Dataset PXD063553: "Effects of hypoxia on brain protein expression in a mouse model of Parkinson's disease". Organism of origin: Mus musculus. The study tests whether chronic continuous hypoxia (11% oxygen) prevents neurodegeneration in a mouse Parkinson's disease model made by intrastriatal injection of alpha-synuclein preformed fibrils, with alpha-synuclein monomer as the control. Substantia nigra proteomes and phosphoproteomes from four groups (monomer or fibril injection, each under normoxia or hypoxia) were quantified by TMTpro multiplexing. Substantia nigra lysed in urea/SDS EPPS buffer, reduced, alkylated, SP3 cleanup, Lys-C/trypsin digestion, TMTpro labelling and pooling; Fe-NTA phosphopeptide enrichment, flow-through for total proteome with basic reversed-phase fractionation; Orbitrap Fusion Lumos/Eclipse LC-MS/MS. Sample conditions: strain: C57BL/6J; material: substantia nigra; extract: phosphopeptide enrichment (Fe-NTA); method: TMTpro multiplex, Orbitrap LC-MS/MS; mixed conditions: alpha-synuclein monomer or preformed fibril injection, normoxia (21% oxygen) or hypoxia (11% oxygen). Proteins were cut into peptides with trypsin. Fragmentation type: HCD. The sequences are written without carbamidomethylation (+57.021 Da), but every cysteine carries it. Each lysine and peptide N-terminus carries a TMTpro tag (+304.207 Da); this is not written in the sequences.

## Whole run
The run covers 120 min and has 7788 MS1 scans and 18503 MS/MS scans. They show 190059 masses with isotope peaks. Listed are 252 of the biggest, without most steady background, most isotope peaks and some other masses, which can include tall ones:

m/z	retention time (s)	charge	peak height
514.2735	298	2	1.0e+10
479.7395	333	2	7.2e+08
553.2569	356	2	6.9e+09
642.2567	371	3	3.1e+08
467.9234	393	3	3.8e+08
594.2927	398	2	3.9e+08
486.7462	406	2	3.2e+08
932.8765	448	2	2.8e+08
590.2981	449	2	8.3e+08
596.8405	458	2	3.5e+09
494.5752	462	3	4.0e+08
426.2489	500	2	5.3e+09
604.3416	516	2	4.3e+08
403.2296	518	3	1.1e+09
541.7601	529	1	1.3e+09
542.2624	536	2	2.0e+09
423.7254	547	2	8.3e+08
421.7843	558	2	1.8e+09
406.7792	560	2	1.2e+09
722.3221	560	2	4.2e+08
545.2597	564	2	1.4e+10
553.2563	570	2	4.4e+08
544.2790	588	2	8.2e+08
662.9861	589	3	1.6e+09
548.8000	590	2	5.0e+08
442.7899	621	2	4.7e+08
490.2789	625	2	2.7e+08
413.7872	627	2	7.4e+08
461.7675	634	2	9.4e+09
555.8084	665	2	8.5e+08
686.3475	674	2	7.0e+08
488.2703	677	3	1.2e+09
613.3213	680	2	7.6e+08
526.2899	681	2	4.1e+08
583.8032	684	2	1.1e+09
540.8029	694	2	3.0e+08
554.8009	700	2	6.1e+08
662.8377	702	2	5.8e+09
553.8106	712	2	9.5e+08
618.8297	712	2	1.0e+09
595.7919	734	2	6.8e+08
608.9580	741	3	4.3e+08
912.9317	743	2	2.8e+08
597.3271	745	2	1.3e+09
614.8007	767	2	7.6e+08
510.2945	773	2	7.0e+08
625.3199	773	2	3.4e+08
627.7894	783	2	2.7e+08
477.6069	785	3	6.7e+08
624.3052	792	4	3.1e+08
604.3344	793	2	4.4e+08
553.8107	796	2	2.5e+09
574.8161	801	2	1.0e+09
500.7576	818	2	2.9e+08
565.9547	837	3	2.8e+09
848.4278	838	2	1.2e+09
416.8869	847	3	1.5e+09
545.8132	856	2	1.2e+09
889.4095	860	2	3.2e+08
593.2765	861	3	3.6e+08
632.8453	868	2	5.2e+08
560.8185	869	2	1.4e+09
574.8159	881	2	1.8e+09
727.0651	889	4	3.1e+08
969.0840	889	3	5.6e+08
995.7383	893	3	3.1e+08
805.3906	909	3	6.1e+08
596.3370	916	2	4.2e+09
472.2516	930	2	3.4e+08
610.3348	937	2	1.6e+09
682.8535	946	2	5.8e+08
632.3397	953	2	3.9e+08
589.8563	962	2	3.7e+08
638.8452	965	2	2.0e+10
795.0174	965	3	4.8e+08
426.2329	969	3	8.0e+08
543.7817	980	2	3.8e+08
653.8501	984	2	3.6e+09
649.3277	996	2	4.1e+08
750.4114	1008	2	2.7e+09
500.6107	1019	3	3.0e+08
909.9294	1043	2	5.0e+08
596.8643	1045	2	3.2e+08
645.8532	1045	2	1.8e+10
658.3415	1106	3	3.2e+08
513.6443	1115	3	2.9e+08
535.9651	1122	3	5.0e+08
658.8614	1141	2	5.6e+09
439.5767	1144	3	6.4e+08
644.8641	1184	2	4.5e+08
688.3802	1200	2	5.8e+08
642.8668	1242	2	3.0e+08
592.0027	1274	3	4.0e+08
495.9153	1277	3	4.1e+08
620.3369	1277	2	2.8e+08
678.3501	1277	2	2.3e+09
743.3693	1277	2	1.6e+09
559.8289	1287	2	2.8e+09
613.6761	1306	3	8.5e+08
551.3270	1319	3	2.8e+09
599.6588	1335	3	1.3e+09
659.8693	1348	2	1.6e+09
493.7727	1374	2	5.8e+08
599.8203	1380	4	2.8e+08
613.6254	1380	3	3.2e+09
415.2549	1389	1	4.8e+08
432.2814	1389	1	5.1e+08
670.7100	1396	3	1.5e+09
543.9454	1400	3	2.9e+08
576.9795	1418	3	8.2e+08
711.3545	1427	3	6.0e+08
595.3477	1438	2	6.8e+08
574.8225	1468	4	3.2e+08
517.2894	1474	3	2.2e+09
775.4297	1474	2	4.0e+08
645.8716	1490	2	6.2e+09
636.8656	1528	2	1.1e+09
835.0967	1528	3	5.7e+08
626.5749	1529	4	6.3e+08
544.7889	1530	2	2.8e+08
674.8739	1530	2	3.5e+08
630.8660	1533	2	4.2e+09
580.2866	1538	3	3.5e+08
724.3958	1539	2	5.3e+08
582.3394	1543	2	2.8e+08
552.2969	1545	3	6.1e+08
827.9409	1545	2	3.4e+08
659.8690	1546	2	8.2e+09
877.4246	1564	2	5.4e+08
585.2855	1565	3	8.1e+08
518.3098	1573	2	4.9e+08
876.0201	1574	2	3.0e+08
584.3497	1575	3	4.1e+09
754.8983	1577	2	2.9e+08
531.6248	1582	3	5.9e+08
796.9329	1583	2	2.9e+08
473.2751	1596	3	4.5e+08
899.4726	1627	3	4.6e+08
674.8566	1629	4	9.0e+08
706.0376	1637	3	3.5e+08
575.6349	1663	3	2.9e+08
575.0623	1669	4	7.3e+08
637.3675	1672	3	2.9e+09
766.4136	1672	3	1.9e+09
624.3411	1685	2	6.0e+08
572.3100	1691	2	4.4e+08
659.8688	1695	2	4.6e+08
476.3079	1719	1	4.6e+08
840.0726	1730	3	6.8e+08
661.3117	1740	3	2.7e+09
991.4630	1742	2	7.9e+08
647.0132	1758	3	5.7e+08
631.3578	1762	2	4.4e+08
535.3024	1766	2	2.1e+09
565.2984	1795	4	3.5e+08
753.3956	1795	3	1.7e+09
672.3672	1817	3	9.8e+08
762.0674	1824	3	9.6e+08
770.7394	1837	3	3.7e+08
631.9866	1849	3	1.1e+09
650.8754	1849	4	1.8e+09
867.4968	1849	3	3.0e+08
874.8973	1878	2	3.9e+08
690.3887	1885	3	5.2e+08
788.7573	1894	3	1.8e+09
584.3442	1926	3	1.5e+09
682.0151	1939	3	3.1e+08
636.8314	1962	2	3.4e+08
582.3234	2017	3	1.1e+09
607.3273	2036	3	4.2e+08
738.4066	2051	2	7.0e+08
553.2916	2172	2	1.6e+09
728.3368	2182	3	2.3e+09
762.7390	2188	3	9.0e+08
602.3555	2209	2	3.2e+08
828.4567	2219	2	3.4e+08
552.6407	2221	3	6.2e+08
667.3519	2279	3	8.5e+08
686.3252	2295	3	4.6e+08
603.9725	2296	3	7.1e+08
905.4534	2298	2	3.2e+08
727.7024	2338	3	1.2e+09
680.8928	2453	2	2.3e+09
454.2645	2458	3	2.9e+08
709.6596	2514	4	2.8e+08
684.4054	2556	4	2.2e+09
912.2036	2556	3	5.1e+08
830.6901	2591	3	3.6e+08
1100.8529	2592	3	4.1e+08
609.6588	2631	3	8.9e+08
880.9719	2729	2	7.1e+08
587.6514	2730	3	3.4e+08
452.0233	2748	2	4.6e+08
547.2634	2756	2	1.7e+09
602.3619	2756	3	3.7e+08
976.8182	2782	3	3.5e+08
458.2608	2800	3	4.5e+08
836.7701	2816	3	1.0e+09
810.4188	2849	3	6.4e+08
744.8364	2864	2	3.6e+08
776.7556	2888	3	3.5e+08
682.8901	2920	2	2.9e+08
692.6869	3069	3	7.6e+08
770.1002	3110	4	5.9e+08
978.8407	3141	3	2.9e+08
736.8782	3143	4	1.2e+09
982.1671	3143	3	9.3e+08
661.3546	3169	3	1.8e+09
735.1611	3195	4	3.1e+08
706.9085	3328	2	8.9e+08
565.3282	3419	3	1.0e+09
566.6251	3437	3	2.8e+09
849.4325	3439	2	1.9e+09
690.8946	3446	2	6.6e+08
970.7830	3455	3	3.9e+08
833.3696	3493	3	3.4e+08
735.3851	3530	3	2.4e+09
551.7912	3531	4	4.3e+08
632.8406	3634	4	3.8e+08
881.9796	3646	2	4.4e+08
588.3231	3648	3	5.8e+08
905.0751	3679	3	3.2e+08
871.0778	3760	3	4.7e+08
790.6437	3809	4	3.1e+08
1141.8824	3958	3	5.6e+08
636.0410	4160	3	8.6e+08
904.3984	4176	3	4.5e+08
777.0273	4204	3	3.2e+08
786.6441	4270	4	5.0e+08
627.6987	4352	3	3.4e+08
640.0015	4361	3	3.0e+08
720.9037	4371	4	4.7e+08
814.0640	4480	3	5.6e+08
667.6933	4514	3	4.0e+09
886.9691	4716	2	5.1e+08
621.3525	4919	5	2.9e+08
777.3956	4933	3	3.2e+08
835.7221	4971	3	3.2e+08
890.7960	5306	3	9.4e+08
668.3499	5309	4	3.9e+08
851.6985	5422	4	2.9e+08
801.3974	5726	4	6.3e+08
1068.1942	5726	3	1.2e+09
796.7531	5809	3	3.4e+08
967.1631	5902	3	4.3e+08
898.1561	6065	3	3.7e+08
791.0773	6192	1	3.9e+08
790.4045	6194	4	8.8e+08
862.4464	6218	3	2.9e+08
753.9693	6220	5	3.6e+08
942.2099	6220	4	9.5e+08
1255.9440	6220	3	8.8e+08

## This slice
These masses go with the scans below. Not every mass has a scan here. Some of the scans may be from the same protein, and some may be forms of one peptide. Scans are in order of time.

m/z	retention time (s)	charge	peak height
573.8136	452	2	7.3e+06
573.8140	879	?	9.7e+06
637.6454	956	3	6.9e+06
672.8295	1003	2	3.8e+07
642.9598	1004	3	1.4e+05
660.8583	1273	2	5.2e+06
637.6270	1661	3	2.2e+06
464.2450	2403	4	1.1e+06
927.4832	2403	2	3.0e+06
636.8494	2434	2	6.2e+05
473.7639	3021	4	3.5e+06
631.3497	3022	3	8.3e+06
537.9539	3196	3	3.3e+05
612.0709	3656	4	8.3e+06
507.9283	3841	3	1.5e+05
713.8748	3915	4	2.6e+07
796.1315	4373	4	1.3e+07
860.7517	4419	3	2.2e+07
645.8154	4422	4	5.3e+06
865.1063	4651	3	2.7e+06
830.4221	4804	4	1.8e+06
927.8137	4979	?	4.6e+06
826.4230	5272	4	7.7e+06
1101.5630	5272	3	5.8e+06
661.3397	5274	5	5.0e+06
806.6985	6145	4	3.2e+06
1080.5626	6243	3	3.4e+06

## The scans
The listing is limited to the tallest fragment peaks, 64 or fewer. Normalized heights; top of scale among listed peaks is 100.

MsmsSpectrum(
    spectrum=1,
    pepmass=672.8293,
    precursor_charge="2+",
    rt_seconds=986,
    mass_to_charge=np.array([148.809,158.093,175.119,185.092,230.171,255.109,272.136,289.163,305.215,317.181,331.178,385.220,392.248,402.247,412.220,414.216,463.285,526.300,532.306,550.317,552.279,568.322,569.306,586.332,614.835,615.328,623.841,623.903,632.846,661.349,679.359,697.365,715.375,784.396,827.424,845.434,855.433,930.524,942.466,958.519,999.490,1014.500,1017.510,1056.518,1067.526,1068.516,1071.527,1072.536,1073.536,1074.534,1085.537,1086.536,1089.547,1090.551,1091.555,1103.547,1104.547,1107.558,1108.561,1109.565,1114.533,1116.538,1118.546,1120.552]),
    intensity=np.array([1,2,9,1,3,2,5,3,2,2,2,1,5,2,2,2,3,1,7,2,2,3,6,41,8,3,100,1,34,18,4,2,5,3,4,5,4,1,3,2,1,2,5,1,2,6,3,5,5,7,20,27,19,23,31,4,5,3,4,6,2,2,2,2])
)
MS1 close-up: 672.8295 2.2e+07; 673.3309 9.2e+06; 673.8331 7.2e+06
What each peak is:
y1 +R: 175.119
y2 +N: 289.163
y3 +L: 402.247
y5 +PS: 586.332
y6 +E: 715.375
b1 +S: 392.248
b2 +A: 463.285
y1-NH3: 158.093
y2-NH3: 272.136
y3-NH3: 385.220
y5-H2O: 568.322
y5-NH3: 569.306
y6-H2O: 697.365
y7-H3PO4: 784.396
y8-H3PO4: 855.433
b3-H3PO4: 532.306
b4-H3PO4: 661.349
b6-H3PO4: 845.434
b7-H3PO4: 958.519
prec-H3PO4++: 623.841
PS internal: 185.092
PSLN internal: 412.220
intact tag: 305.215
Candidate peptides:
#1 SAS[+79.9663]EPSLNR, 99%
From: Serine/threonine-protein kinase B-raf (Braf, P28028)

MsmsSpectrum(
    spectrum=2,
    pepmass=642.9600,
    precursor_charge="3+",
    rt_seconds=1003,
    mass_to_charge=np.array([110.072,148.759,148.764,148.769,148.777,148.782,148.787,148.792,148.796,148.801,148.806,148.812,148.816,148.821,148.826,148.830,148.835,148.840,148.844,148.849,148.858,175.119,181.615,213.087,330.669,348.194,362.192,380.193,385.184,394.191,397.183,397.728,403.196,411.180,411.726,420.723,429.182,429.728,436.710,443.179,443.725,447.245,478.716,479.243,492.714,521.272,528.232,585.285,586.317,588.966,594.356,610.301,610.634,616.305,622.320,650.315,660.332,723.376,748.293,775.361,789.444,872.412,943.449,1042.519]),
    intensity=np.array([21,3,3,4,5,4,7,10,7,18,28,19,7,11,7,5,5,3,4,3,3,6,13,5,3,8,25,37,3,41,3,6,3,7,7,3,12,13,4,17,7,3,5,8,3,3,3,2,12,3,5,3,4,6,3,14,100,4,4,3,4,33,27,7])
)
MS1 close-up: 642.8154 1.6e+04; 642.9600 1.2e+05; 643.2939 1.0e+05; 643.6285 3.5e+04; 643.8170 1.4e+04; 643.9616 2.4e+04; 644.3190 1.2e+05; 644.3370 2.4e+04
What each peak is:
y1 +R: 175.119
y6: 660.332
y6++: 330.669
y7 +D: 775.361
y8 +P: 872.412
y8++: 436.710
y9 +A: 943.449
y10 +V: 1042.519
b3 +S[+79.9663]M[+15.9949]E: 748.293
b4++ +H: 443.179
b5++ +V: 492.714
b6++ +A: 528.232
b2-H3PO4: 521.272
b3-H3PO4: 650.315
b4-H3PO4++: 394.191
b5-H3PO4++: 443.725
b6-H3PO4++: 479.243
b8-H3PO4++: 585.285
prec-H3PO4+++: 610.301
PD internal: 213.087
H immonium: 110.072
prec-H3PO4+++ iso1: 610.634
Candidate peptides:
#1 S[+79.9663]M[+15.9949]EHVAPDPTGTER, 99%
From: RB1-inducible coiled-coil protein 1 (Rb1cc1, Q9ESK9)

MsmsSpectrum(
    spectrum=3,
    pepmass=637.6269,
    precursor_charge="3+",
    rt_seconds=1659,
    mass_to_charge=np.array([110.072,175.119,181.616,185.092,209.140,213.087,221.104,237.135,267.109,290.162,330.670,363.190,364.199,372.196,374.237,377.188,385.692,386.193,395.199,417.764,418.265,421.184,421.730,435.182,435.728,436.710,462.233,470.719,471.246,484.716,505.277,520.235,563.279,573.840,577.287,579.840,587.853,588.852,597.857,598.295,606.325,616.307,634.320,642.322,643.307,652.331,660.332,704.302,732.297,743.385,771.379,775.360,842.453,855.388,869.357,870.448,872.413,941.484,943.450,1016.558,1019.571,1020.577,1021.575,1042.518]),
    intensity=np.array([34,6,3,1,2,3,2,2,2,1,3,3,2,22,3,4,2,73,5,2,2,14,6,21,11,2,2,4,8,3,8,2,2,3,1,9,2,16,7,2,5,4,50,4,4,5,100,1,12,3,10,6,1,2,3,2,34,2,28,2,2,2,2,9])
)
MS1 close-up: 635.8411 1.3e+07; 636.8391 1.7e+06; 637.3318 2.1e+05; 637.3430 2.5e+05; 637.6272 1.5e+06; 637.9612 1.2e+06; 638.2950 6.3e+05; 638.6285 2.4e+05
Compared with scan 2, this peptide measures about 16.00 Da lighter. Shared peaks include that scan's y1, y6, y6++, y7, y8, y8++, y9 and y10. Shifted by that mass, divided by the ion's charge: that scan's b3 to 732.297, b4++ to 435.182, b5++ to 484.716, b6++ to 520.235.
What each peak is:
y1 +R: 175.119
y4 +GTE: 462.233
y5 +T: 563.279
y6 +P: 660.332
y6++: 330.670
y7 +D: 775.360
y8 +P: 872.413
y8++: 436.710
y9 +A: 943.450
y10 +V: 1042.518
b3 +S[+79.9663]ME: 732.297
b4 +H: 869.357
b4++: 435.182
b5++ +V: 484.716
b6++ +A: 520.235
y6-H2O: 642.322
y6-NH3: 643.307
y8-NH3: 855.388
b2-H3PO4: 505.277
b3-H3PO4: 634.320
b4-H3PO4: 771.379
b4-H3PO4++: 386.193
b5-H3PO4: 870.448
b5-H3PO4++: 435.728
b6-H3PO4: 941.484
b6-H3PO4++: 471.246
b8-H3PO4++: 577.287
a3: 704.302
PD-CO internal: 185.092
HV-CO internal: 209.140
PD internal: 213.087
HV internal: 237.135
EH internal: 267.109
H immonium: 110.072
Candidate peptides:
#1 S[+79.9663]MEHVAPDPTGTER, 99%
From: RB1-inducible coiled-coil protein 1 (Rb1cc1, Q9ESK9)

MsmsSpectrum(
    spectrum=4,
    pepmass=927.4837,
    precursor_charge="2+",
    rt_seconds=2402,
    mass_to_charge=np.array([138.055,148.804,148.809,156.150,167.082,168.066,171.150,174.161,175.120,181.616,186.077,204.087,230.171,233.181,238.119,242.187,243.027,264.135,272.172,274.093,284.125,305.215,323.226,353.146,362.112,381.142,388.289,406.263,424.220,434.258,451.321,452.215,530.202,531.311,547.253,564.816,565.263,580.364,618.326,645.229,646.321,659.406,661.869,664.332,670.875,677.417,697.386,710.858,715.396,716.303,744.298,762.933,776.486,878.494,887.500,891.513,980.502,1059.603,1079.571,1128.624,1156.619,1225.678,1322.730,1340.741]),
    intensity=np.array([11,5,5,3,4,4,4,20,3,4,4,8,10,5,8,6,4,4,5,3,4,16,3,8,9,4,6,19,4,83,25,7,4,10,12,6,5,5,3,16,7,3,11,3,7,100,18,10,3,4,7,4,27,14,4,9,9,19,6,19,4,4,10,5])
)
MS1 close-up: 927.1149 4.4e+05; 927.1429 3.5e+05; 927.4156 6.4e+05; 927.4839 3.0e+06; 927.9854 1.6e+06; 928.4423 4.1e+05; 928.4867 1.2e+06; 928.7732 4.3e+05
What each peak is:
y1 +K: 451.321
y2 +E: 580.364
y3 +P: 677.417
y4 +V: 776.486
y5 +D: 891.513
y7 +PA: 1059.603
y10++ +PPS[+79.9663]: 710.858
b1 +E: 434.258
b2 +P: 531.311
y3-H2O: 659.406
y8-H3PO4: 1128.624
y8-H3PO4++: 564.816
y9-H3PO4: 1225.678
y10-H3PO4: 1322.730
y10-H3PO4++: 661.869
b4-H3PO4: 697.386
b7-H3PO4: 980.502
b8-H3PO4: 1079.571
a1: 406.263
prec-H3PO4++: 878.494
PAD internal: 284.125
PPS[+79.9663] internal: 362.112
PPS[+79.9663]PA internal: 530.202
PPS[+79.9663]PAD internal: 645.229
intact tag: 305.215
Candidate peptides:
#1 EPPS[+79.9663]PADVPEK, 99%
From: Phosphofurin acidic cluster sorting protein 2 (Pacs2, Q3V3Q7)

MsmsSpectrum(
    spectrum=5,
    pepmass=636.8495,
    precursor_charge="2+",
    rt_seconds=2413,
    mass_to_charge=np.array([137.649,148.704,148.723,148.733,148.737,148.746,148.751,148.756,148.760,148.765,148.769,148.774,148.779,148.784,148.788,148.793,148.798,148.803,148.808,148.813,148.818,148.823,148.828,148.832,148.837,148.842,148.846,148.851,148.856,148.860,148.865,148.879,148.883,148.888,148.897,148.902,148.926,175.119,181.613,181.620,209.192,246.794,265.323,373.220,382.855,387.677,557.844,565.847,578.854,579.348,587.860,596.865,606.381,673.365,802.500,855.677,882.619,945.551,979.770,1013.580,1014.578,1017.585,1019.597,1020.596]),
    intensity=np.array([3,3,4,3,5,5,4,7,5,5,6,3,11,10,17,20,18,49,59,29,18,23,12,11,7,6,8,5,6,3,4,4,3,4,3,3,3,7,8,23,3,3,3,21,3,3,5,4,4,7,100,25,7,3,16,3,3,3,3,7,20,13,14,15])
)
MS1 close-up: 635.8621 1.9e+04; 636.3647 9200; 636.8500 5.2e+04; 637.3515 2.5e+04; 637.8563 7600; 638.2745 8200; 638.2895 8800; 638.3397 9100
What each peak is:
y1 +R: 175.119
y3 +PT: 373.220
b3 +SLT: 606.381
b5-H3PO4: 802.500
prec-H3PO4++: 587.860
Candidate peptides:
#1 SLTLT[+79.9663]PTR, 85%
#2 other, 15%
From: Girdin (Ccdc88a, Q5SNZ0)

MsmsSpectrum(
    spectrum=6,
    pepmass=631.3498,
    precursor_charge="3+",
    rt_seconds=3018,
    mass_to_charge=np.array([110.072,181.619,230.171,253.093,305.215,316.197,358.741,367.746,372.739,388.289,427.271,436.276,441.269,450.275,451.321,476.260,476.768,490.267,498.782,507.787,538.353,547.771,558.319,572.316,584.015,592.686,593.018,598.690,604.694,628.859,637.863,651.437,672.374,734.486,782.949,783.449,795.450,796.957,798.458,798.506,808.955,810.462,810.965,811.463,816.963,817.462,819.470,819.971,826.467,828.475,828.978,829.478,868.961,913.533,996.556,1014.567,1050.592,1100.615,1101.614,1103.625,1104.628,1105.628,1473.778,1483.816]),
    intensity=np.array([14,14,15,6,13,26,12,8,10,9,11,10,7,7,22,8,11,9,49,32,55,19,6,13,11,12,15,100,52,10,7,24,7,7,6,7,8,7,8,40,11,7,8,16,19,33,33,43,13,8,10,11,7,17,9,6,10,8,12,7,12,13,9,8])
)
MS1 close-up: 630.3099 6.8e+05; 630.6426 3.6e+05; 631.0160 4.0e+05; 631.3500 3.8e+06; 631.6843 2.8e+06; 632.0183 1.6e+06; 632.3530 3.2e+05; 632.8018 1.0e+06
What each peak is:
y1 +K: 451.321
y2 +S: 538.353
y3 +L: 651.437
y4 +F: 798.506
y5 +D: 913.533
y6 +H: 1050.592
b6++: 547.771
b3-H3PO4++: 316.197
b4-H3PO4++: 372.739
b5-H3PO4++: 441.269
b6-H3PO4: 996.556
b6-H3PO4++: 498.782
b7-H3PO4++: 572.316
b8-H3PO4++: 628.859
b9-H3PO4++: 672.374
prec-H3PO4+++: 598.690
HD internal: 253.093
H immonium: 110.072
intact tag: 305.215
Candidate peptides:
#1 RTS[+79.9663]IHDFLSK, 70%
#2 RT[+79.9663]SIHDFLSK, 30%
The fragments leave the site open.
From: Girdin (Ccdc88a, Q5SNZ0)

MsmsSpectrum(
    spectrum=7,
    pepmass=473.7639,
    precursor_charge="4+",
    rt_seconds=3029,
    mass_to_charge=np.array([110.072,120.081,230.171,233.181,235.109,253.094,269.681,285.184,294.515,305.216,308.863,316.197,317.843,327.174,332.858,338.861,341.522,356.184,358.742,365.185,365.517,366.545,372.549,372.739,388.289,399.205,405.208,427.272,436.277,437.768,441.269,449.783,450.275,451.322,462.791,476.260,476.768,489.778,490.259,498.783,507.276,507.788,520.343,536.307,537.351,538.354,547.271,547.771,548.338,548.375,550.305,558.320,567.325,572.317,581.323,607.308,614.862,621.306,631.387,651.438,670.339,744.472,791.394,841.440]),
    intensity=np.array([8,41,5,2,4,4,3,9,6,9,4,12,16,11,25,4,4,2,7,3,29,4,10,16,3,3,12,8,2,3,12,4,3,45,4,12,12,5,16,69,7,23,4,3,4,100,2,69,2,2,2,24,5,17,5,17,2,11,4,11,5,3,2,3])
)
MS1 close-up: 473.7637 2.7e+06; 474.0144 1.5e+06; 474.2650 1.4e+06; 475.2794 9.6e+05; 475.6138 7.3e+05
What each peak is:
y1 +K: 451.322
y2 +S: 538.354
y2++: 269.681
y3 +L: 651.438
b3++ +RTS[+79.9663]: 365.185
b5++ +IH: 490.259
b5+++: 327.174
b6++ +D: 547.771
b6+++: 365.517
b7++ +F: 621.306
y2-H2O: 520.343
b3-H3PO4: 631.387
b3-H3PO4++: 316.197
b3-H2O++: 356.184
b4-H3PO4: 744.472
b4-H3PO4++: 372.739
b5-H3PO4++: 441.269
b6-H3PO4++: 498.783
b7-H3PO4++: 572.317
HD internal: 253.094
H immonium: 110.072
F immonium: 120.081
intact tag: 305.216
Candidate peptides:
#1 RTS[+79.9663]IHDFLSK, 80%
#2 RT[+79.9663]SIHDFLSK, 15%
The fragments leave the site open.
From: Girdin (Ccdc88a, Q5SNZ0)

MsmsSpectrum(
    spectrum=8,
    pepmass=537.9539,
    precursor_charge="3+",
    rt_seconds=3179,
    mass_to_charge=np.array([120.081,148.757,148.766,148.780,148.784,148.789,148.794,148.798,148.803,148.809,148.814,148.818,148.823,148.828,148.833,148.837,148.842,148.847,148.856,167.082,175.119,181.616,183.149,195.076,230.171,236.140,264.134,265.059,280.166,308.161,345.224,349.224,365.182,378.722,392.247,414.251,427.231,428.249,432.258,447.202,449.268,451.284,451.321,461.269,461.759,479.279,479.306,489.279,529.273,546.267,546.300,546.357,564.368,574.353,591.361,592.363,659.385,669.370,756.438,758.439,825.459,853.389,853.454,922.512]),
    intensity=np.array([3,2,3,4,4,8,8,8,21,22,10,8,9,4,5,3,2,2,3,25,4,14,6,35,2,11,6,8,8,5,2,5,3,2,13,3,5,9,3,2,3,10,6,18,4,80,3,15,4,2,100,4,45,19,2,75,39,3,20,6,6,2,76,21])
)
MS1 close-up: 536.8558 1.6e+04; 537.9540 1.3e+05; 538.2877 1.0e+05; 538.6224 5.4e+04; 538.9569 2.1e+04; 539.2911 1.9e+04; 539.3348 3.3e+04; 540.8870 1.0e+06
What each peak is:
y1 +R: 175.119
y3 +LG: 345.224
y4 +S: 432.258
y5 +G: 489.279
y6 +G: 546.300
y7 +I: 659.385
y8 +P: 756.438
y8++: 378.722
b1 +S: 392.247
b2 +S: 479.279
b3 +I: 592.363
y4-H2O: 414.251
y5-H2O++: 236.140
y6-NH3: 529.273
y9-H3PO4: 825.459
y10-H3PO4: 922.512
y10-H3PO4++: 461.759
b2-H2O: 461.269
b3-H2O: 574.353
b5-H3PO4: 758.439
a2: 451.284
a3: 564.368
PS[+79.9663] internal: 265.059
Candidate peptides:
#1 SSIPS[+79.9663]PIGGSLGR, 99%
From: Transcription factor SOX-6 (Sox6, P40645)

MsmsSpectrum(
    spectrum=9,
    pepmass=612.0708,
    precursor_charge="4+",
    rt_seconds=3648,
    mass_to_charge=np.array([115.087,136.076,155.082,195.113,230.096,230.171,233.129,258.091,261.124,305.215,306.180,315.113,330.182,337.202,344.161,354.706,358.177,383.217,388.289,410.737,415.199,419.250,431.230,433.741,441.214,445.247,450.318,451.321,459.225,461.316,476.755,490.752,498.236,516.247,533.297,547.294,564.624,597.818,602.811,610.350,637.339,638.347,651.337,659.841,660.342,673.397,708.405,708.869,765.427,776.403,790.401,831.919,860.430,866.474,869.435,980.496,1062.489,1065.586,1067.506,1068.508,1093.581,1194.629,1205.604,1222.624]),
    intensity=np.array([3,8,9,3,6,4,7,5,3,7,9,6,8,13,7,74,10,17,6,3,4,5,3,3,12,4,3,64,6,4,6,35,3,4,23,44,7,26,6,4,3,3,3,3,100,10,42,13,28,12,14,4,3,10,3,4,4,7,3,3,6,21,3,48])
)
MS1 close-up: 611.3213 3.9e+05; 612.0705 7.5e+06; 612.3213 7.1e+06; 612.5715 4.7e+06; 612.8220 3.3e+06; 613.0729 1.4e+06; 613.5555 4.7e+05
What each peak is:
y4: 860.430
b1 +N: 419.250
b5++: 476.755
b6 +L: 1065.586
b6++: 533.297
Y immonium: 136.076
Candidate peptides:
#1 NRFTELYVEELES[+79.9663]K, 50%
#2 other, 50%
From: Midasin (Mdn1, A2ANY6), if the peptide is right

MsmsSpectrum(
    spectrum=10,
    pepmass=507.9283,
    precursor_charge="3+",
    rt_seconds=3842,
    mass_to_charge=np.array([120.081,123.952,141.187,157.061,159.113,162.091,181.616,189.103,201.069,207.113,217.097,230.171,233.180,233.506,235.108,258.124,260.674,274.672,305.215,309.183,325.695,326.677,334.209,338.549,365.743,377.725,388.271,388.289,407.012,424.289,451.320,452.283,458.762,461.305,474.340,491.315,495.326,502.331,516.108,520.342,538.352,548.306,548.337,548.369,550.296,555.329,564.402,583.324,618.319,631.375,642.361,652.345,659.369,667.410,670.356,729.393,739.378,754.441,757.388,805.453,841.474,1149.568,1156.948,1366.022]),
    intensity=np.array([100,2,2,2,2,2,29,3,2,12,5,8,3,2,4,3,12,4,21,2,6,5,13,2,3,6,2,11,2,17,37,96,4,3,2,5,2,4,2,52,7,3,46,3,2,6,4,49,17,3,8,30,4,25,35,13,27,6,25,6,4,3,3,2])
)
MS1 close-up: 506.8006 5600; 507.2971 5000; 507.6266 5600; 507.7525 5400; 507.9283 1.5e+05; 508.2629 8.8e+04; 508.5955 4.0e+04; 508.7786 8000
What each peak is: nothing assigned
Candidate peptides: no peptide assigned

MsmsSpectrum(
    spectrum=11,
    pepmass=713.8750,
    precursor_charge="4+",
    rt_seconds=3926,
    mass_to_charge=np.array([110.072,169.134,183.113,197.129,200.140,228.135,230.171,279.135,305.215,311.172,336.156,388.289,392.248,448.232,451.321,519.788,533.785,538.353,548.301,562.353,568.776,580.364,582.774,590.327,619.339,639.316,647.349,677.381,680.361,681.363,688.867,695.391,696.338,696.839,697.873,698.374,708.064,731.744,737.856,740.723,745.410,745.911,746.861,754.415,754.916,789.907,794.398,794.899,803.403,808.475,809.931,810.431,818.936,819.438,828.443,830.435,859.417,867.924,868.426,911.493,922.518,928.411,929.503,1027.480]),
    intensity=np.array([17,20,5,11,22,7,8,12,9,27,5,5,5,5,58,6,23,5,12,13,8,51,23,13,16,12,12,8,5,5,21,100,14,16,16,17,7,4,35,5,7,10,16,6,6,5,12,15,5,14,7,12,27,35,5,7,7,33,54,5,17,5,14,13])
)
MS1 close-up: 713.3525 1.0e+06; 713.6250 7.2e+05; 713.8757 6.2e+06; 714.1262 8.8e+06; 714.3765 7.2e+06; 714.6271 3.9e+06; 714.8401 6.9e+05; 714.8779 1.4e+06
What each peak is:
y1 +K: 451.321
y2 +E: 580.364
y3 +D: 695.391
y4 +I: 808.475
y5 +N: 922.518
b1 +S: 392.248
b6: 928.411
b7 +V: 1027.480
b8++ +H: 582.774
b9++ +I: 639.316
b10++ +N: 696.338
b11++ +T: 746.861
b12++ +I: 803.403
b13++ +E: 867.924
y2-H2O: 562.353
y3-H2O: 677.381
b3-H3PO4: 548.301
b4-H3PO4: 619.339
b6-H3PO4: 830.435
b7-H3PO4: 929.503
b8-H3PO4++: 533.785
b9-H3PO4++: 590.327
b10-H3PO4++: 647.349
b11-H3PO4++: 697.873
b11-H2O++: 737.856
b12-H3PO4++: 754.415
b12-H2O++: 794.398
b13-H3PO4++: 818.936
b13-NH3++: 859.417
PV-CO internal: 169.134
PV internal: 197.129
IN-CO internal: 200.140
IN internal: 228.135
PNV internal: 311.172
PNVH internal: 448.232
H immonium: 110.072
intact tag: 305.215
b10++ iso1: 696.839
b11-H3PO4++ iso1: 698.374
b12-H3PO4++ iso1: 754.916
b12-H2O++ iso1: 794.899
b13-H3PO4++ iso1: 819.438
b13++ iso1: 868.426
Candidate peptides:
#1 SSS[+79.9663]APNVHINTIEPVNIDEK, 60%
#2 SS[+79.9663]SAPNVHINTIEPVNIDEK, 35%
The fragments leave the site open.
From: a variant or close relative of Serine/threonine-protein kinase B-raf (Braf, P28028)

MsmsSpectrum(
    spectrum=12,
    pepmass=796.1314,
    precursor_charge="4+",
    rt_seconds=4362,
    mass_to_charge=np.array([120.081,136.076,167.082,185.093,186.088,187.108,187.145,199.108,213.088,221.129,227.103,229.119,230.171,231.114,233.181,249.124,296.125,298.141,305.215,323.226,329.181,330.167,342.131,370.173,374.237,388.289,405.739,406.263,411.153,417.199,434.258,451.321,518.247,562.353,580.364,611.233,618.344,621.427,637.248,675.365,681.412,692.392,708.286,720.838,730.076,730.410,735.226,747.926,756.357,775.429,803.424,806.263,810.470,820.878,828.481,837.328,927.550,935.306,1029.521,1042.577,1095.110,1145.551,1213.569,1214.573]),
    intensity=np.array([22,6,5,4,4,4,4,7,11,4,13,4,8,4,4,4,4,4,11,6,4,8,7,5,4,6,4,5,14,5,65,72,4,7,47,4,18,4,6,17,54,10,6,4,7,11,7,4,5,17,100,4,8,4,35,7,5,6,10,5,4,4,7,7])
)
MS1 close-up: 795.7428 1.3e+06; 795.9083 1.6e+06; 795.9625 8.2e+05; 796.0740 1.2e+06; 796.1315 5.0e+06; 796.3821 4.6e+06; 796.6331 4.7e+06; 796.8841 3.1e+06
What each peak is:
y1 +K: 451.321
y2 +E: 580.364
y3 +T: 681.412
y4 +F: 828.481
y5 +V: 927.550
y6 +D: 1042.577
b1 +E: 434.258
b3 +PS: 618.344
b4 +G: 675.365
b5 +Q: 803.424
b7 +PE: 1029.521
y2-H2O: 562.353
y4-H2O: 810.470
y4-H2O++: 405.739
b9-H3PO4: 1213.569
a1: 406.263
a5: 775.429
PS-H2O internal: 167.082
PS internal: 185.093
GQ internal: 186.088
PE-CO internal: 199.108
FT-CO internal: 221.129
PE internal: 227.103
LD internal: 229.119
FT-H2O internal: 231.114
FT internal: 249.124
PEA internal: 298.141
TLD internal: 330.167
PED internal: 342.131
PSGQ internal: 370.173
STLD internal: 417.199
PEDS[+79.9663]PE internal: 735.226
F immonium: 120.081
intact tag: 305.215
b9-H3PO4 iso1: 1214.573
Candidate peptides:
#1 EPSGQPEDS[+79.9663]PEAETSTLDVFTEK, 80%
#2 EPSGQPEDSPEAETS[+79.9663]TLDVFTEK, 10%
The fragments leave the site open.
From: Phosphofurin acidic cluster sorting protein 2 (Pacs2, Q3V3Q7)

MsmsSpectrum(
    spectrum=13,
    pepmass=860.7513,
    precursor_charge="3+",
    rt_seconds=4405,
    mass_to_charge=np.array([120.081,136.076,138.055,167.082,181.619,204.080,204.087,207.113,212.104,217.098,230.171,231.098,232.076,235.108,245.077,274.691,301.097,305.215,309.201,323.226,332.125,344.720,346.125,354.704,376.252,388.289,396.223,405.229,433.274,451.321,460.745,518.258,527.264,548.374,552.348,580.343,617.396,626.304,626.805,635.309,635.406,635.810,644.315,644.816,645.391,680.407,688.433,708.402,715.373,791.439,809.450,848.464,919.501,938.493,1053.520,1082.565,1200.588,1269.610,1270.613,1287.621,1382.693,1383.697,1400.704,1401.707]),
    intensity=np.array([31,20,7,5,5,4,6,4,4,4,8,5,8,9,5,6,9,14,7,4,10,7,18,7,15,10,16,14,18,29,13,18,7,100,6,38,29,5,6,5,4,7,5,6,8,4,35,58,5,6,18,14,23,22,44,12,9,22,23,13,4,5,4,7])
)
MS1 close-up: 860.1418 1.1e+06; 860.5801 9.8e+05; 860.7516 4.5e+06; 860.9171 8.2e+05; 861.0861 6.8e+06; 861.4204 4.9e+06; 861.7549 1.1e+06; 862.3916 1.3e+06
What each peak is:
y1 +K: 451.321
y2 +P: 548.374
y2++: 274.691
y3 +S[+79.9663]: 715.373
b1 +A: 376.252
b2 +G: 433.274
b3 +F: 580.343
b4 +Q: 708.402
b5 +T: 809.450
b6 +E: 938.493
b7 +D: 1053.520
b8 +F: 1200.588
b9 +S: 1287.621
b10 +L: 1400.704
y3-H3PO4: 617.396
y3-H3PO4++: 309.201
y4-H3PO4: 688.433
y4-H3PO4++: 344.720
y5-H3PO4: 848.464
y6-H3PO4: 919.501
y7-H3PO4: 1082.565
b5-H2O: 791.439
b9-H2O: 1269.610
b10-H2O: 1382.693
a3: 552.348
a4: 680.407
AC-CO internal: 204.080
FS-CO internal: 207.113
FS-H2O internal: 217.098
TE internal: 231.098
AC internal: 232.076
FS internal: 235.108
ED internal: 245.077
TED internal: 346.125
F immonium: 120.081
Y immonium: 136.076
intact tag: 305.215
b9-H2O iso1: 1270.613
b10-H2O iso1: 1383.697
b10 iso1: 1401.707
Candidate peptides:
#1 AGFQTEDFSLYACAS[+79.9663]PK, 99%
From: Serine/threonine-protein kinase B-raf (Braf, P28028)

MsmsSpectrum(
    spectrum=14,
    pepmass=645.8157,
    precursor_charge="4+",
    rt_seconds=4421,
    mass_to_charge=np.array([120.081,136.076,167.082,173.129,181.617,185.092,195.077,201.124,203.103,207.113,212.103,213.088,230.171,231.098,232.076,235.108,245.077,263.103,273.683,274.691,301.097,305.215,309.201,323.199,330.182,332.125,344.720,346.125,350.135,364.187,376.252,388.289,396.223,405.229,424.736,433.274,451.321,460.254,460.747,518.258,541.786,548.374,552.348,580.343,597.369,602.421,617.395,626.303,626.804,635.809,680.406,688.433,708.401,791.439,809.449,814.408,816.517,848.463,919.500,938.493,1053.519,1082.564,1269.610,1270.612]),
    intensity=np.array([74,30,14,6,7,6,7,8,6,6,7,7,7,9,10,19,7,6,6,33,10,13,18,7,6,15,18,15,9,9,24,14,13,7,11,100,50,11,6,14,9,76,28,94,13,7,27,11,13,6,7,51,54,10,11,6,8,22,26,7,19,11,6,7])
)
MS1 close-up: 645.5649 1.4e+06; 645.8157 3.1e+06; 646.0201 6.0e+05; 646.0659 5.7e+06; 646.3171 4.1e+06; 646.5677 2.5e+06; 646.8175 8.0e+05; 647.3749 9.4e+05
The same neutral mass as scan 13, in a different charge state and at about the same time. The peaks in common include scan 13's b3, b4, b5, b6, b7, y1, y2 and y2++.
What each peak is:
y1 +K: 451.321
y2 +P: 548.374
y2++: 274.691
b1 +A: 376.252
b2 +G: 433.274
b3 +F: 580.343
b4 +Q: 708.401
b5 +T: 809.449
b6 +E: 938.493
b7 +D: 1053.519
y3-H3PO4: 617.395
y3-H3PO4++: 309.201
y4-H3PO4: 688.433
y4-H3PO4++: 344.720
y5-H3PO4: 848.463
y5-H3PO4++: 424.736
y6-H3PO4: 919.500
y6-H3PO4++: 460.254
y7-H3PO4: 1082.564
y7-H3PO4++: 541.786
b5-H2O: 791.439
b9-H2O: 1269.610
a3: 552.348
a4: 680.406
SL-CO internal: 173.129
SL internal: 201.124
TE-CO internal: 203.103
FS-CO internal: 207.113
TE-H2O internal: 213.088
TE internal: 231.098
AC internal: 232.076
FS internal: 235.108
ED internal: 245.077
DF internal: 263.103
DFS-H2O internal: 332.125
TED internal: 346.125
DFS internal: 350.135
SLY internal: 364.187
F immonium: 120.081
Y immonium: 136.076
intact tag: 305.215
b9-H2O iso1: 1270.612
Candidate peptides:
#1 AGFQTEDFSLYACAS[+79.9663]PK, 99%
From: Serine/threonine-protein kinase B-raf (Braf, P28028)

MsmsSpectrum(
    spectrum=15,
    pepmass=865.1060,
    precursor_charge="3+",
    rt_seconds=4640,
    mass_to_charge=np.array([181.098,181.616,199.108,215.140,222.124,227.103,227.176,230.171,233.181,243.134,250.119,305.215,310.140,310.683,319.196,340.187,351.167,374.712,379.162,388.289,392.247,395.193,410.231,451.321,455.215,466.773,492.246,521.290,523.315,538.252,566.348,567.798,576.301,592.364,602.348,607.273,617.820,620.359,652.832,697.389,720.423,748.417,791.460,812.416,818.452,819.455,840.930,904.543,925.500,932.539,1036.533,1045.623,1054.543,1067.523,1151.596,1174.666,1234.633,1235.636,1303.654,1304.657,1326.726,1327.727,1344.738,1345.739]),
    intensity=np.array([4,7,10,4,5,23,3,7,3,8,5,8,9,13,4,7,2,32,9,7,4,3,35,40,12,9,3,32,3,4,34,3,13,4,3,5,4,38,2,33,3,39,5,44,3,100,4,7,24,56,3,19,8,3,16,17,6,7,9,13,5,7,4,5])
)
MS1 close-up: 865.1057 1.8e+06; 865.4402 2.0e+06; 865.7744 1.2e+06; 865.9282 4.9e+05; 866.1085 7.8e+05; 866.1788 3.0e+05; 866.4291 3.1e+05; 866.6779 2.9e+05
What each peak is:
y1 +K: 451.321
y2 +D: 566.348
y3 +M: 697.389
y4 +D: 812.416
y5 +L: 925.500
y6 +E: 1054.543
y7 +P: 1151.596
y7++: 576.301
b1 +S: 392.247
b2 +E: 521.290
b3 +V: 620.359
b4 +Q: 748.417
b5 +A: 819.455
b6 +I: 932.539
b7 +I: 1045.623
b8 +E: 1174.666
y6-H2O: 1036.533
y8-H3PO4: 1234.633
y8-H3PO4++: 617.820
b3-H2O: 602.348
b10-H3PO4: 1344.738
a3: 592.364
a4: 720.423
a5: 791.460
a6: 904.543
PE-CO internal: 199.108
IE-CO internal: 215.140
PE internal: 227.103
II internal: 227.176
IE internal: 243.134
PEL internal: 340.187
PELD internal: 455.215
intact tag: 305.215
y8-H3PO4 iso1: 1235.636
b10-H3PO4 iso1: 1345.739
Candidate peptides:
#1 SEVQAIIEST[+79.9663]PELDMDK, 95%
#2 SEVQAIIES[+79.9663]TPELDMDK, 5%
The fragments leave the site open.
From: C-Jun-amino-terminal kinase-interacting protein 4 (Spag9, Q58A65)

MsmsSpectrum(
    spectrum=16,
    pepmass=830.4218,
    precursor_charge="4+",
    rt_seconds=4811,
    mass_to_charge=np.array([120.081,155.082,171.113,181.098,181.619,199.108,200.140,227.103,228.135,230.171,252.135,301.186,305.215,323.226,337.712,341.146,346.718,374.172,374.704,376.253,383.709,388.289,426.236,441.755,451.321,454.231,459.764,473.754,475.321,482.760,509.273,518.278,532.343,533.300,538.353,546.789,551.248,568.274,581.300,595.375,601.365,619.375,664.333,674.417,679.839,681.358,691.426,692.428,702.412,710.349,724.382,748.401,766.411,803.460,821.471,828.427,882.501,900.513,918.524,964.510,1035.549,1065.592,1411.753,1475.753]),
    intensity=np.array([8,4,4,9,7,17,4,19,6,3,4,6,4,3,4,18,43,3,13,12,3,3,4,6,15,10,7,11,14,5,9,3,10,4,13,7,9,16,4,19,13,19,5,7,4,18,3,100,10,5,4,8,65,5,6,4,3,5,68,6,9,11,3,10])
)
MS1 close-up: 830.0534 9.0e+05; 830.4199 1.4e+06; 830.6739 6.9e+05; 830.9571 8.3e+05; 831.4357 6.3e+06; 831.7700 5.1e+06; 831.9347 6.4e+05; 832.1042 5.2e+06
What each peak is:
y1 +K: 451.321
y2 +S: 538.353
y3 +G: 595.375
y4 +P: 692.428
y4++: 346.718
y5 +E: 821.471
y6 +P: 918.524
y6++: 459.764
y7 +F: 1065.592
y7++: 533.300
b1 +A: 376.253
b2 +V: 475.321
b3 +G: 532.343
b4 +S: 619.375
b5 +M[+15.9949]: 766.411
b7 +PT: 964.510
b8 +A: 1035.549
y4-H2O: 674.417
y4-H2O++: 337.712
y5-H2O: 803.460
y6-H2O: 900.513
b4-H2O: 601.365
b5-CH4SO: 702.412
b5-H2O: 748.401
b14-H3PO4: 1475.753
PG internal: 155.082
PT-CO internal: 171.113
PT-H2O internal: 181.098
PT internal: 199.108
NL-CO internal: 200.140
PE internal: 227.103
NL internal: 228.135
PEN internal: 341.146
FPE internal: 374.172
PENL internal: 454.231
PENLN internal: 568.274
PENLNL internal: 681.358
F immonium: 120.081
intact tag: 305.215
Candidate peptides:
#1 AVGSM[+15.9949]PTAGS[+79.9663]AGSVPENLNLFPEPGSK, 80%
#2 AVGSM[+15.9949]PTAGSAGS[+79.9663]VPENLNLFPEPGSK, 20%
The fragments leave the site open.
From: Stromal membrane-associated protein 2 (Smap2, Q7TN29)

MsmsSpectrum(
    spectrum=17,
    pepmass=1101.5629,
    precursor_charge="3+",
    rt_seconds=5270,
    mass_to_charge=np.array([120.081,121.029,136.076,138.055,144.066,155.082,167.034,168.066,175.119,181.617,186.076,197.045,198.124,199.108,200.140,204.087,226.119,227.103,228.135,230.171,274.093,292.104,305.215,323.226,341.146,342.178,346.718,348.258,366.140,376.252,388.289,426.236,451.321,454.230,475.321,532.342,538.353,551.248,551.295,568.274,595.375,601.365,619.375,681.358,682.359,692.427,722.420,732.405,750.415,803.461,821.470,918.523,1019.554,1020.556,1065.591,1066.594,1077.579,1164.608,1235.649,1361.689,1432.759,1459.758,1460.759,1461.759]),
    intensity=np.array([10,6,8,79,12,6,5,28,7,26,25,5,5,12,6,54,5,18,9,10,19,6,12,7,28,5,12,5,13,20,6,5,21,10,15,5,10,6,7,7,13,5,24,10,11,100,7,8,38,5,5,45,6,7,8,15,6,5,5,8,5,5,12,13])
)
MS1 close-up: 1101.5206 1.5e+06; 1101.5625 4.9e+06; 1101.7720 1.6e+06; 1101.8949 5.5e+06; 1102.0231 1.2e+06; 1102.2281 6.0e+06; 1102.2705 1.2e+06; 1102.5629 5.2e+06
What each peak is:
y1 +K: 451.321
y2 +S: 538.353
y3 +G: 595.375
y4 +P: 692.427
y4++: 346.718
y5 +E: 821.470
y6 +P: 918.523
y7 +F: 1065.591
b1 +A: 376.252
b2 +V: 475.321
b3 +G: 532.342
b4 +S: 619.375
b5 +M: 750.415
b8 +PTA: 1019.554
y5-H2O: 803.461
b4-H2O: 601.365
b5-H2O: 732.405
b14-H3PO4: 1459.758
a1: 348.258
a5: 722.420
PEN internal: 341.146
NLN internal: 342.178
PENL internal: 454.230
PENLN internal: 568.274
PENLNL internal: 681.358
F immonium: 120.081
intact tag: 305.215
b8 iso1: 1020.556
Candidate peptides:
#1 AVGSMPTAGS[+79.9663]AGSVPENLNLFPEPGSK, 65%
#2 AVGSMPTAGSAGS[+79.9663]VPENLNLFPEPGSK, 30%
The fragments leave the site open.
From: Stromal membrane-associated protein 2 (Smap2, Q7TN29)

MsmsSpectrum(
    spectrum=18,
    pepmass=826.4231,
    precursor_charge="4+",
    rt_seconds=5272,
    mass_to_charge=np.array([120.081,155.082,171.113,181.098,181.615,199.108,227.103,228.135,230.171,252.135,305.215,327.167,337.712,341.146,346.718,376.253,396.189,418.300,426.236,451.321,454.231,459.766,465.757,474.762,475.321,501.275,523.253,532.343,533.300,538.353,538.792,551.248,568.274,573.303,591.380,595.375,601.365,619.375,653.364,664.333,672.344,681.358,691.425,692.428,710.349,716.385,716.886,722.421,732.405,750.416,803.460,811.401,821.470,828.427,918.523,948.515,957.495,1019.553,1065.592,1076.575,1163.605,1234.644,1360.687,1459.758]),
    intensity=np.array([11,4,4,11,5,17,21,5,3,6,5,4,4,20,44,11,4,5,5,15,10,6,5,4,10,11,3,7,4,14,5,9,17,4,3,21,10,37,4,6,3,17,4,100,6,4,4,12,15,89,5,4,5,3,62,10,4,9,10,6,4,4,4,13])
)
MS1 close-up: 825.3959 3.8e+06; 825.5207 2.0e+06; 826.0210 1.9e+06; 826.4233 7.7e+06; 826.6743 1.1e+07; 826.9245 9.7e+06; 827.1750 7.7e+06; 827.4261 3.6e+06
What each peak is:
y1 +K: 451.321
y2 +S: 538.353
y3 +G: 595.375
y4 +P: 692.428
y4++: 346.718
y5 +E: 821.470
y6 +P: 918.523
y6++: 459.766
y7 +F: 1065.592
y7++: 533.300
b1 +A: 376.253
b2 +V: 475.321
b3 +G: 532.343
b4 +S: 619.375
b5 +M: 750.416
b7 +PT: 948.515
b8 +A: 1019.553
b9 +G: 1076.575
b10 +S: 1163.605
b11 +A: 1234.644
y4-H2O++: 337.712
y5-H2O: 803.460
b4-H2O: 601.365
b5-H2O: 732.405
b13-H3PO4: 1360.687
b14-H3PO4: 1459.758
a4: 591.380
a5: 722.421
PG internal: 155.082
PT-CO internal: 171.113
PT-H2O internal: 181.098
PT internal: 199.108
PE internal: 227.103
NL internal: 228.135
PTAG internal: 327.167
PEN internal: 341.146
PENL internal: 454.231
PENLN internal: 568.274
PENLNL internal: 681.358
F immonium: 120.081
intact tag: 305.215
Candidate peptides:
#1 AVGSMPTAGSAGS[+79.9663]VPENLNLFPEPGSK, 95%
From: Stromal membrane-associated protein 2 (Smap2, Q7TN29)

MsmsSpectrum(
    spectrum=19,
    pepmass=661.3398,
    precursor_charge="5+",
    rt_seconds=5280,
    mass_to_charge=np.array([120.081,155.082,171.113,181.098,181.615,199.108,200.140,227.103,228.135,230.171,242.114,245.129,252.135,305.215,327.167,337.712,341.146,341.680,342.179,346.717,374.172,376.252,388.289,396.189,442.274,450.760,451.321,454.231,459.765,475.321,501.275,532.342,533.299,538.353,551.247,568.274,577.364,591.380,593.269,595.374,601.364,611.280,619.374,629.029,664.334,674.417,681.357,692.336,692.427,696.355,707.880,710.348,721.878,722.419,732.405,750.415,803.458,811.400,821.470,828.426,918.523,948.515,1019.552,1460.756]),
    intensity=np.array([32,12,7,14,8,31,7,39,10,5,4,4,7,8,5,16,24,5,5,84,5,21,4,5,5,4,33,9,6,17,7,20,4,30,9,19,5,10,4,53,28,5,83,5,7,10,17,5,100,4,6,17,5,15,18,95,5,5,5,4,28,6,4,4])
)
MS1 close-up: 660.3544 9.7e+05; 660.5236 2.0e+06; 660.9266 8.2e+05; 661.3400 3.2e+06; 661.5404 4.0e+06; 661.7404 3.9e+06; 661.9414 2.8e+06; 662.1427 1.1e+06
The same neutral mass as scan 18, at another charge and at about the same time. A modification may sit on another residue here, which would move the fragments between the two sites. The peaks in common include that scan's y2, y3, y4, y4++, y5, y6, y6++ and y7++.
What each peak is:
y1 +K: 451.321
y2 +S: 538.353
y3 +G: 595.374
y4 +P: 692.427
y4++: 346.717
y5 +E: 821.470
y6 +P: 918.523
y6++: 459.765
y7++ +F: 533.299
b1 +A: 376.252
b2 +V: 475.321
b3 +G: 532.342
b4 +S: 619.374
b5 +M: 750.415
b7 +PT: 948.515
b8 +A: 1019.552
y3-H2O: 577.364
y4-H2O: 674.417
y4-H2O++: 337.712
y5-H2O: 803.458
y6-H2O++: 450.760
b4-H2O: 601.364
b5-H2O: 732.405
a4: 591.380
a5: 722.419
PG internal: 155.082
PT-CO internal: 171.113
PT-H2O internal: 181.098
PT internal: 199.108
NL-CO internal: 200.140
PE internal: 227.103
NL internal: 228.135
PGS internal: 242.114
FP internal: 245.129
PTAG internal: 327.167
PEN internal: 341.146
NLN internal: 342.179
FPE internal: 374.172
PENL internal: 454.231
PENLN internal: 568.274
PENLNL internal: 681.357
F immonium: 120.081
intact tag: 305.215
Candidate peptides:
#1 AVGSMPTAGS[+79.9663]AGSVPENLNLFPEPGSK, 65%
#2 AVGSMPTAGSAGS[+79.9663]VPENLNLFPEPGSK, 30%
The fragments leave the site open.
From: Stromal membrane-associated protein 2 (Smap2, Q7TN29)

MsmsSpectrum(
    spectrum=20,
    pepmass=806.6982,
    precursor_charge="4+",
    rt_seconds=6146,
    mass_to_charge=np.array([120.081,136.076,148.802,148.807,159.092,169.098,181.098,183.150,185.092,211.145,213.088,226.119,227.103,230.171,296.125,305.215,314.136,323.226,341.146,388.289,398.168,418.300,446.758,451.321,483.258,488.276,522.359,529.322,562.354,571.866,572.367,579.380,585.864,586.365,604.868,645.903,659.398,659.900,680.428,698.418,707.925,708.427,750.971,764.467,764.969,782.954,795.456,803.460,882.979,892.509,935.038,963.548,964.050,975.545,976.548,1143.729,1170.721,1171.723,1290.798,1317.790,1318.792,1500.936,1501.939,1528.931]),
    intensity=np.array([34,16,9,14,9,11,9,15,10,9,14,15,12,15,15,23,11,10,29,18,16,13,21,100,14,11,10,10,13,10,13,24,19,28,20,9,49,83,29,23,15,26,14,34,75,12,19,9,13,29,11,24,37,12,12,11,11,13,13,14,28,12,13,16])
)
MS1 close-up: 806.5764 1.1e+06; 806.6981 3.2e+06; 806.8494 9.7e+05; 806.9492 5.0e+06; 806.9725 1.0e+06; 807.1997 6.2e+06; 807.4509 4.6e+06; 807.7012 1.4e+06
What each peak is:
y1 +K: 451.321
y2 +Q: 579.380
y3 +T: 680.428
y4 +D: 795.456
y5 +P: 892.509
y5++: 446.758
b7++: 529.322
b8 +I: 1170.721
b8++: 585.864
b9 +F: 1317.790
b9++: 659.398
b10++ +P: 707.925
b11++ +L: 764.467
y6-H3PO4: 975.545
y6-H3PO4++: 488.276
PAG internal: 226.119
PDT-H2O internal: 296.125
PDT internal: 314.136
PAGD internal: 341.146
PAGDG internal: 398.168
F immonium: 120.081
intact tag: 305.215
b10++ iso1: 708.427
y6-H3PO4 iso1: 976.548
b8 iso1: 1171.723
Candidate peptides:
#1 ERPISLGIFPLPAGDGLLT[+79.9663]PDTQK, 90%
From: C-Jun-amino-terminal kinase-interacting protein 4 (Spag9, Q58A65)

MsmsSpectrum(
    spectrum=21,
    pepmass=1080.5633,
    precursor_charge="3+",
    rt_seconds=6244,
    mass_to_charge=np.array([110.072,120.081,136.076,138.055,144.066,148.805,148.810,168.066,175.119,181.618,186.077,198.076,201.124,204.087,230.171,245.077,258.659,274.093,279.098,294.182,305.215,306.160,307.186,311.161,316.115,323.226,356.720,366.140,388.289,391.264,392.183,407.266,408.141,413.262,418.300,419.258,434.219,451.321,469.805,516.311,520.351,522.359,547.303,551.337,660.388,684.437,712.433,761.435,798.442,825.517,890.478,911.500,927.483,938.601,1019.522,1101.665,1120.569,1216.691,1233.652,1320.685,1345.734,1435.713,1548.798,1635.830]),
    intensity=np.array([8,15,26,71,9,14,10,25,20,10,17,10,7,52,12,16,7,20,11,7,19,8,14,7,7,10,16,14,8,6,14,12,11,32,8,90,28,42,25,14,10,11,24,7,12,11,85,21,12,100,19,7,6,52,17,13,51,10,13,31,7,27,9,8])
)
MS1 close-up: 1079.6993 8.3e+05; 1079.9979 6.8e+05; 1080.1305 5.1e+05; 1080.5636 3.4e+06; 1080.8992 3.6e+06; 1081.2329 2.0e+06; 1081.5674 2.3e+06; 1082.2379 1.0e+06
What each peak is:
y1 +R: 175.119
y2 +M: 306.160
y4 +GA: 434.219
y5 +L: 547.303
y6 +I: 660.388
y7 +T: 761.435
y8 +E: 890.478
y9 +E: 1019.522
y10 +T: 1120.569
y11 +I: 1233.652
y12 +S: 1320.685
y13 +D: 1435.713
y14 +L: 1548.798
y15 +S: 1635.830
b1 +N: 419.258
b2 +P: 516.311
b4 +PV: 712.433
b5 +I: 825.517
b6 +L: 938.601
b7 +Y: 1101.665
b8 +D: 1216.691
b9 +E: 1345.734
a1: 391.264
a4: 684.437
SL internal: 201.124
DE internal: 245.077
YD internal: 279.098
PPV internal: 294.182
DEA internal: 316.115
LYD internal: 392.183
PPVI internal: 407.266
YDE internal: 408.141
PPVIL internal: 520.351
Y immonium: 136.076
intact tag: 305.215
Candidate peptides:
#1 NPPVILYDEATSSLDSITEETILGAMR, 99%
From: Iron-sulfur clusters transporter ABCB7, mitochondrial (Abcb7, Q61102)

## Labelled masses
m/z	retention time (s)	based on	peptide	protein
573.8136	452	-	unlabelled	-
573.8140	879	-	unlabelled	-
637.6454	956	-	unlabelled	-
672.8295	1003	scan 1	SAS[+79.9663]EPSLNR	Braf
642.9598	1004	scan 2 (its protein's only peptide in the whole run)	S[+79.9663]M[+15.9949]EHVAPDPTGTER	Rb1cc1 (rests on one peptide)
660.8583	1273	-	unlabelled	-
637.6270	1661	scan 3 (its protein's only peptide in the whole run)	S[+79.9663]MEHVAPDPTGTER	Rb1cc1 (rests on one peptide)
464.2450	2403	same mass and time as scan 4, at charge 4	EPPS[+79.9663]PADVPEK	Pacs2
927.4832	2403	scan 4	EPPS[+79.9663]PADVPEK	Pacs2
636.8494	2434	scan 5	SLTLT[+79.9663]PTR	Ccdc88a
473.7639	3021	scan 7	RTS[+79.9663]IHDFLSK (site uncertain)	Ccdc88a
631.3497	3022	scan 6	RTS[+79.9663]IHDFLSK (site uncertain)	Ccdc88a
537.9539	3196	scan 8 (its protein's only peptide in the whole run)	SSIPS[+79.9663]PIGGSLGR	Sox6 (rests on one peptide)
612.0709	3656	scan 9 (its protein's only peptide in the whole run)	NRFTELYVEELES[+79.9663]K (only a guess)	Mdn1, if the peptide is right (rests on one peptide)
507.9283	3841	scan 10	unlabelled	-
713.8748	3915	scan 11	SSS[+79.9663]APNVHINTIEPVNIDEK (site uncertain)	a variant or close relative of Braf
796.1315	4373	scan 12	EPSGQPEDS[+79.9663]PEAETSTLDVFTEK (site uncertain)	Pacs2
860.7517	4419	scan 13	AGFQTEDFSLYACAS[+79.9663]PK	Braf
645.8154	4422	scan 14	AGFQTEDFSLYACAS[+79.9663]PK	Braf
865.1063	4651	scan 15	SEVQAIIEST[+79.9663]PELDMDK (site uncertain)	Spag9
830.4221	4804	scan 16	AVGSM[+15.9949]PTAGS[+79.9663]AGSVPENLNLFPEPGSK (site uncertain)	Smap2
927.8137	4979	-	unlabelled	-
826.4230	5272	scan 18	AVGSMPTAGSAGS[+79.9663]VPENLNLFPEPGSK	Smap2
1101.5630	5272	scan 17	AVGSMPTAGS[+79.9663]AGSVPENLNLFPEPGSK (site uncertain)	Smap2
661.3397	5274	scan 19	AVGSMPTAGS[+79.9663]AGSVPENLNLFPEPGSK (site uncertain)	Smap2
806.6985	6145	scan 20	ERPISLGIFPLPAGDGLLT[+79.9663]PDTQK	Spag9
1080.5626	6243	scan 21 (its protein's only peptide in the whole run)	NPPVILYDEATSSLDSITEETILGAMR	Abcb7 (rests on one peptide)

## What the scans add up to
- Scans 1, 11, 13 and 14: 3 peptides of Serine/threonine-protein kinase B-raf (Braf, P28028) or of its close relatives.
- Scans 4 and 12: 2 peptides of Phosphofurin acidic cluster sorting protein 2 (Pacs2, Q3V3Q7). These scans cover residues 316-326 and 353-375 of its 862 residues.
- Scans 5, 6 and 7: 2 peptides of Girdin (Ccdc88a, Q5SNZ0). These scans cover residues 1417-1424 and 1820-1829 of its 1873 residues.
- Scans 15 and 20: 2 peptides of C-Jun-amino-terminal kinase-interacting protein 4 (Spag9, Q58A65). These scans cover residues 199-222 and 339-355 of its 1321 residues.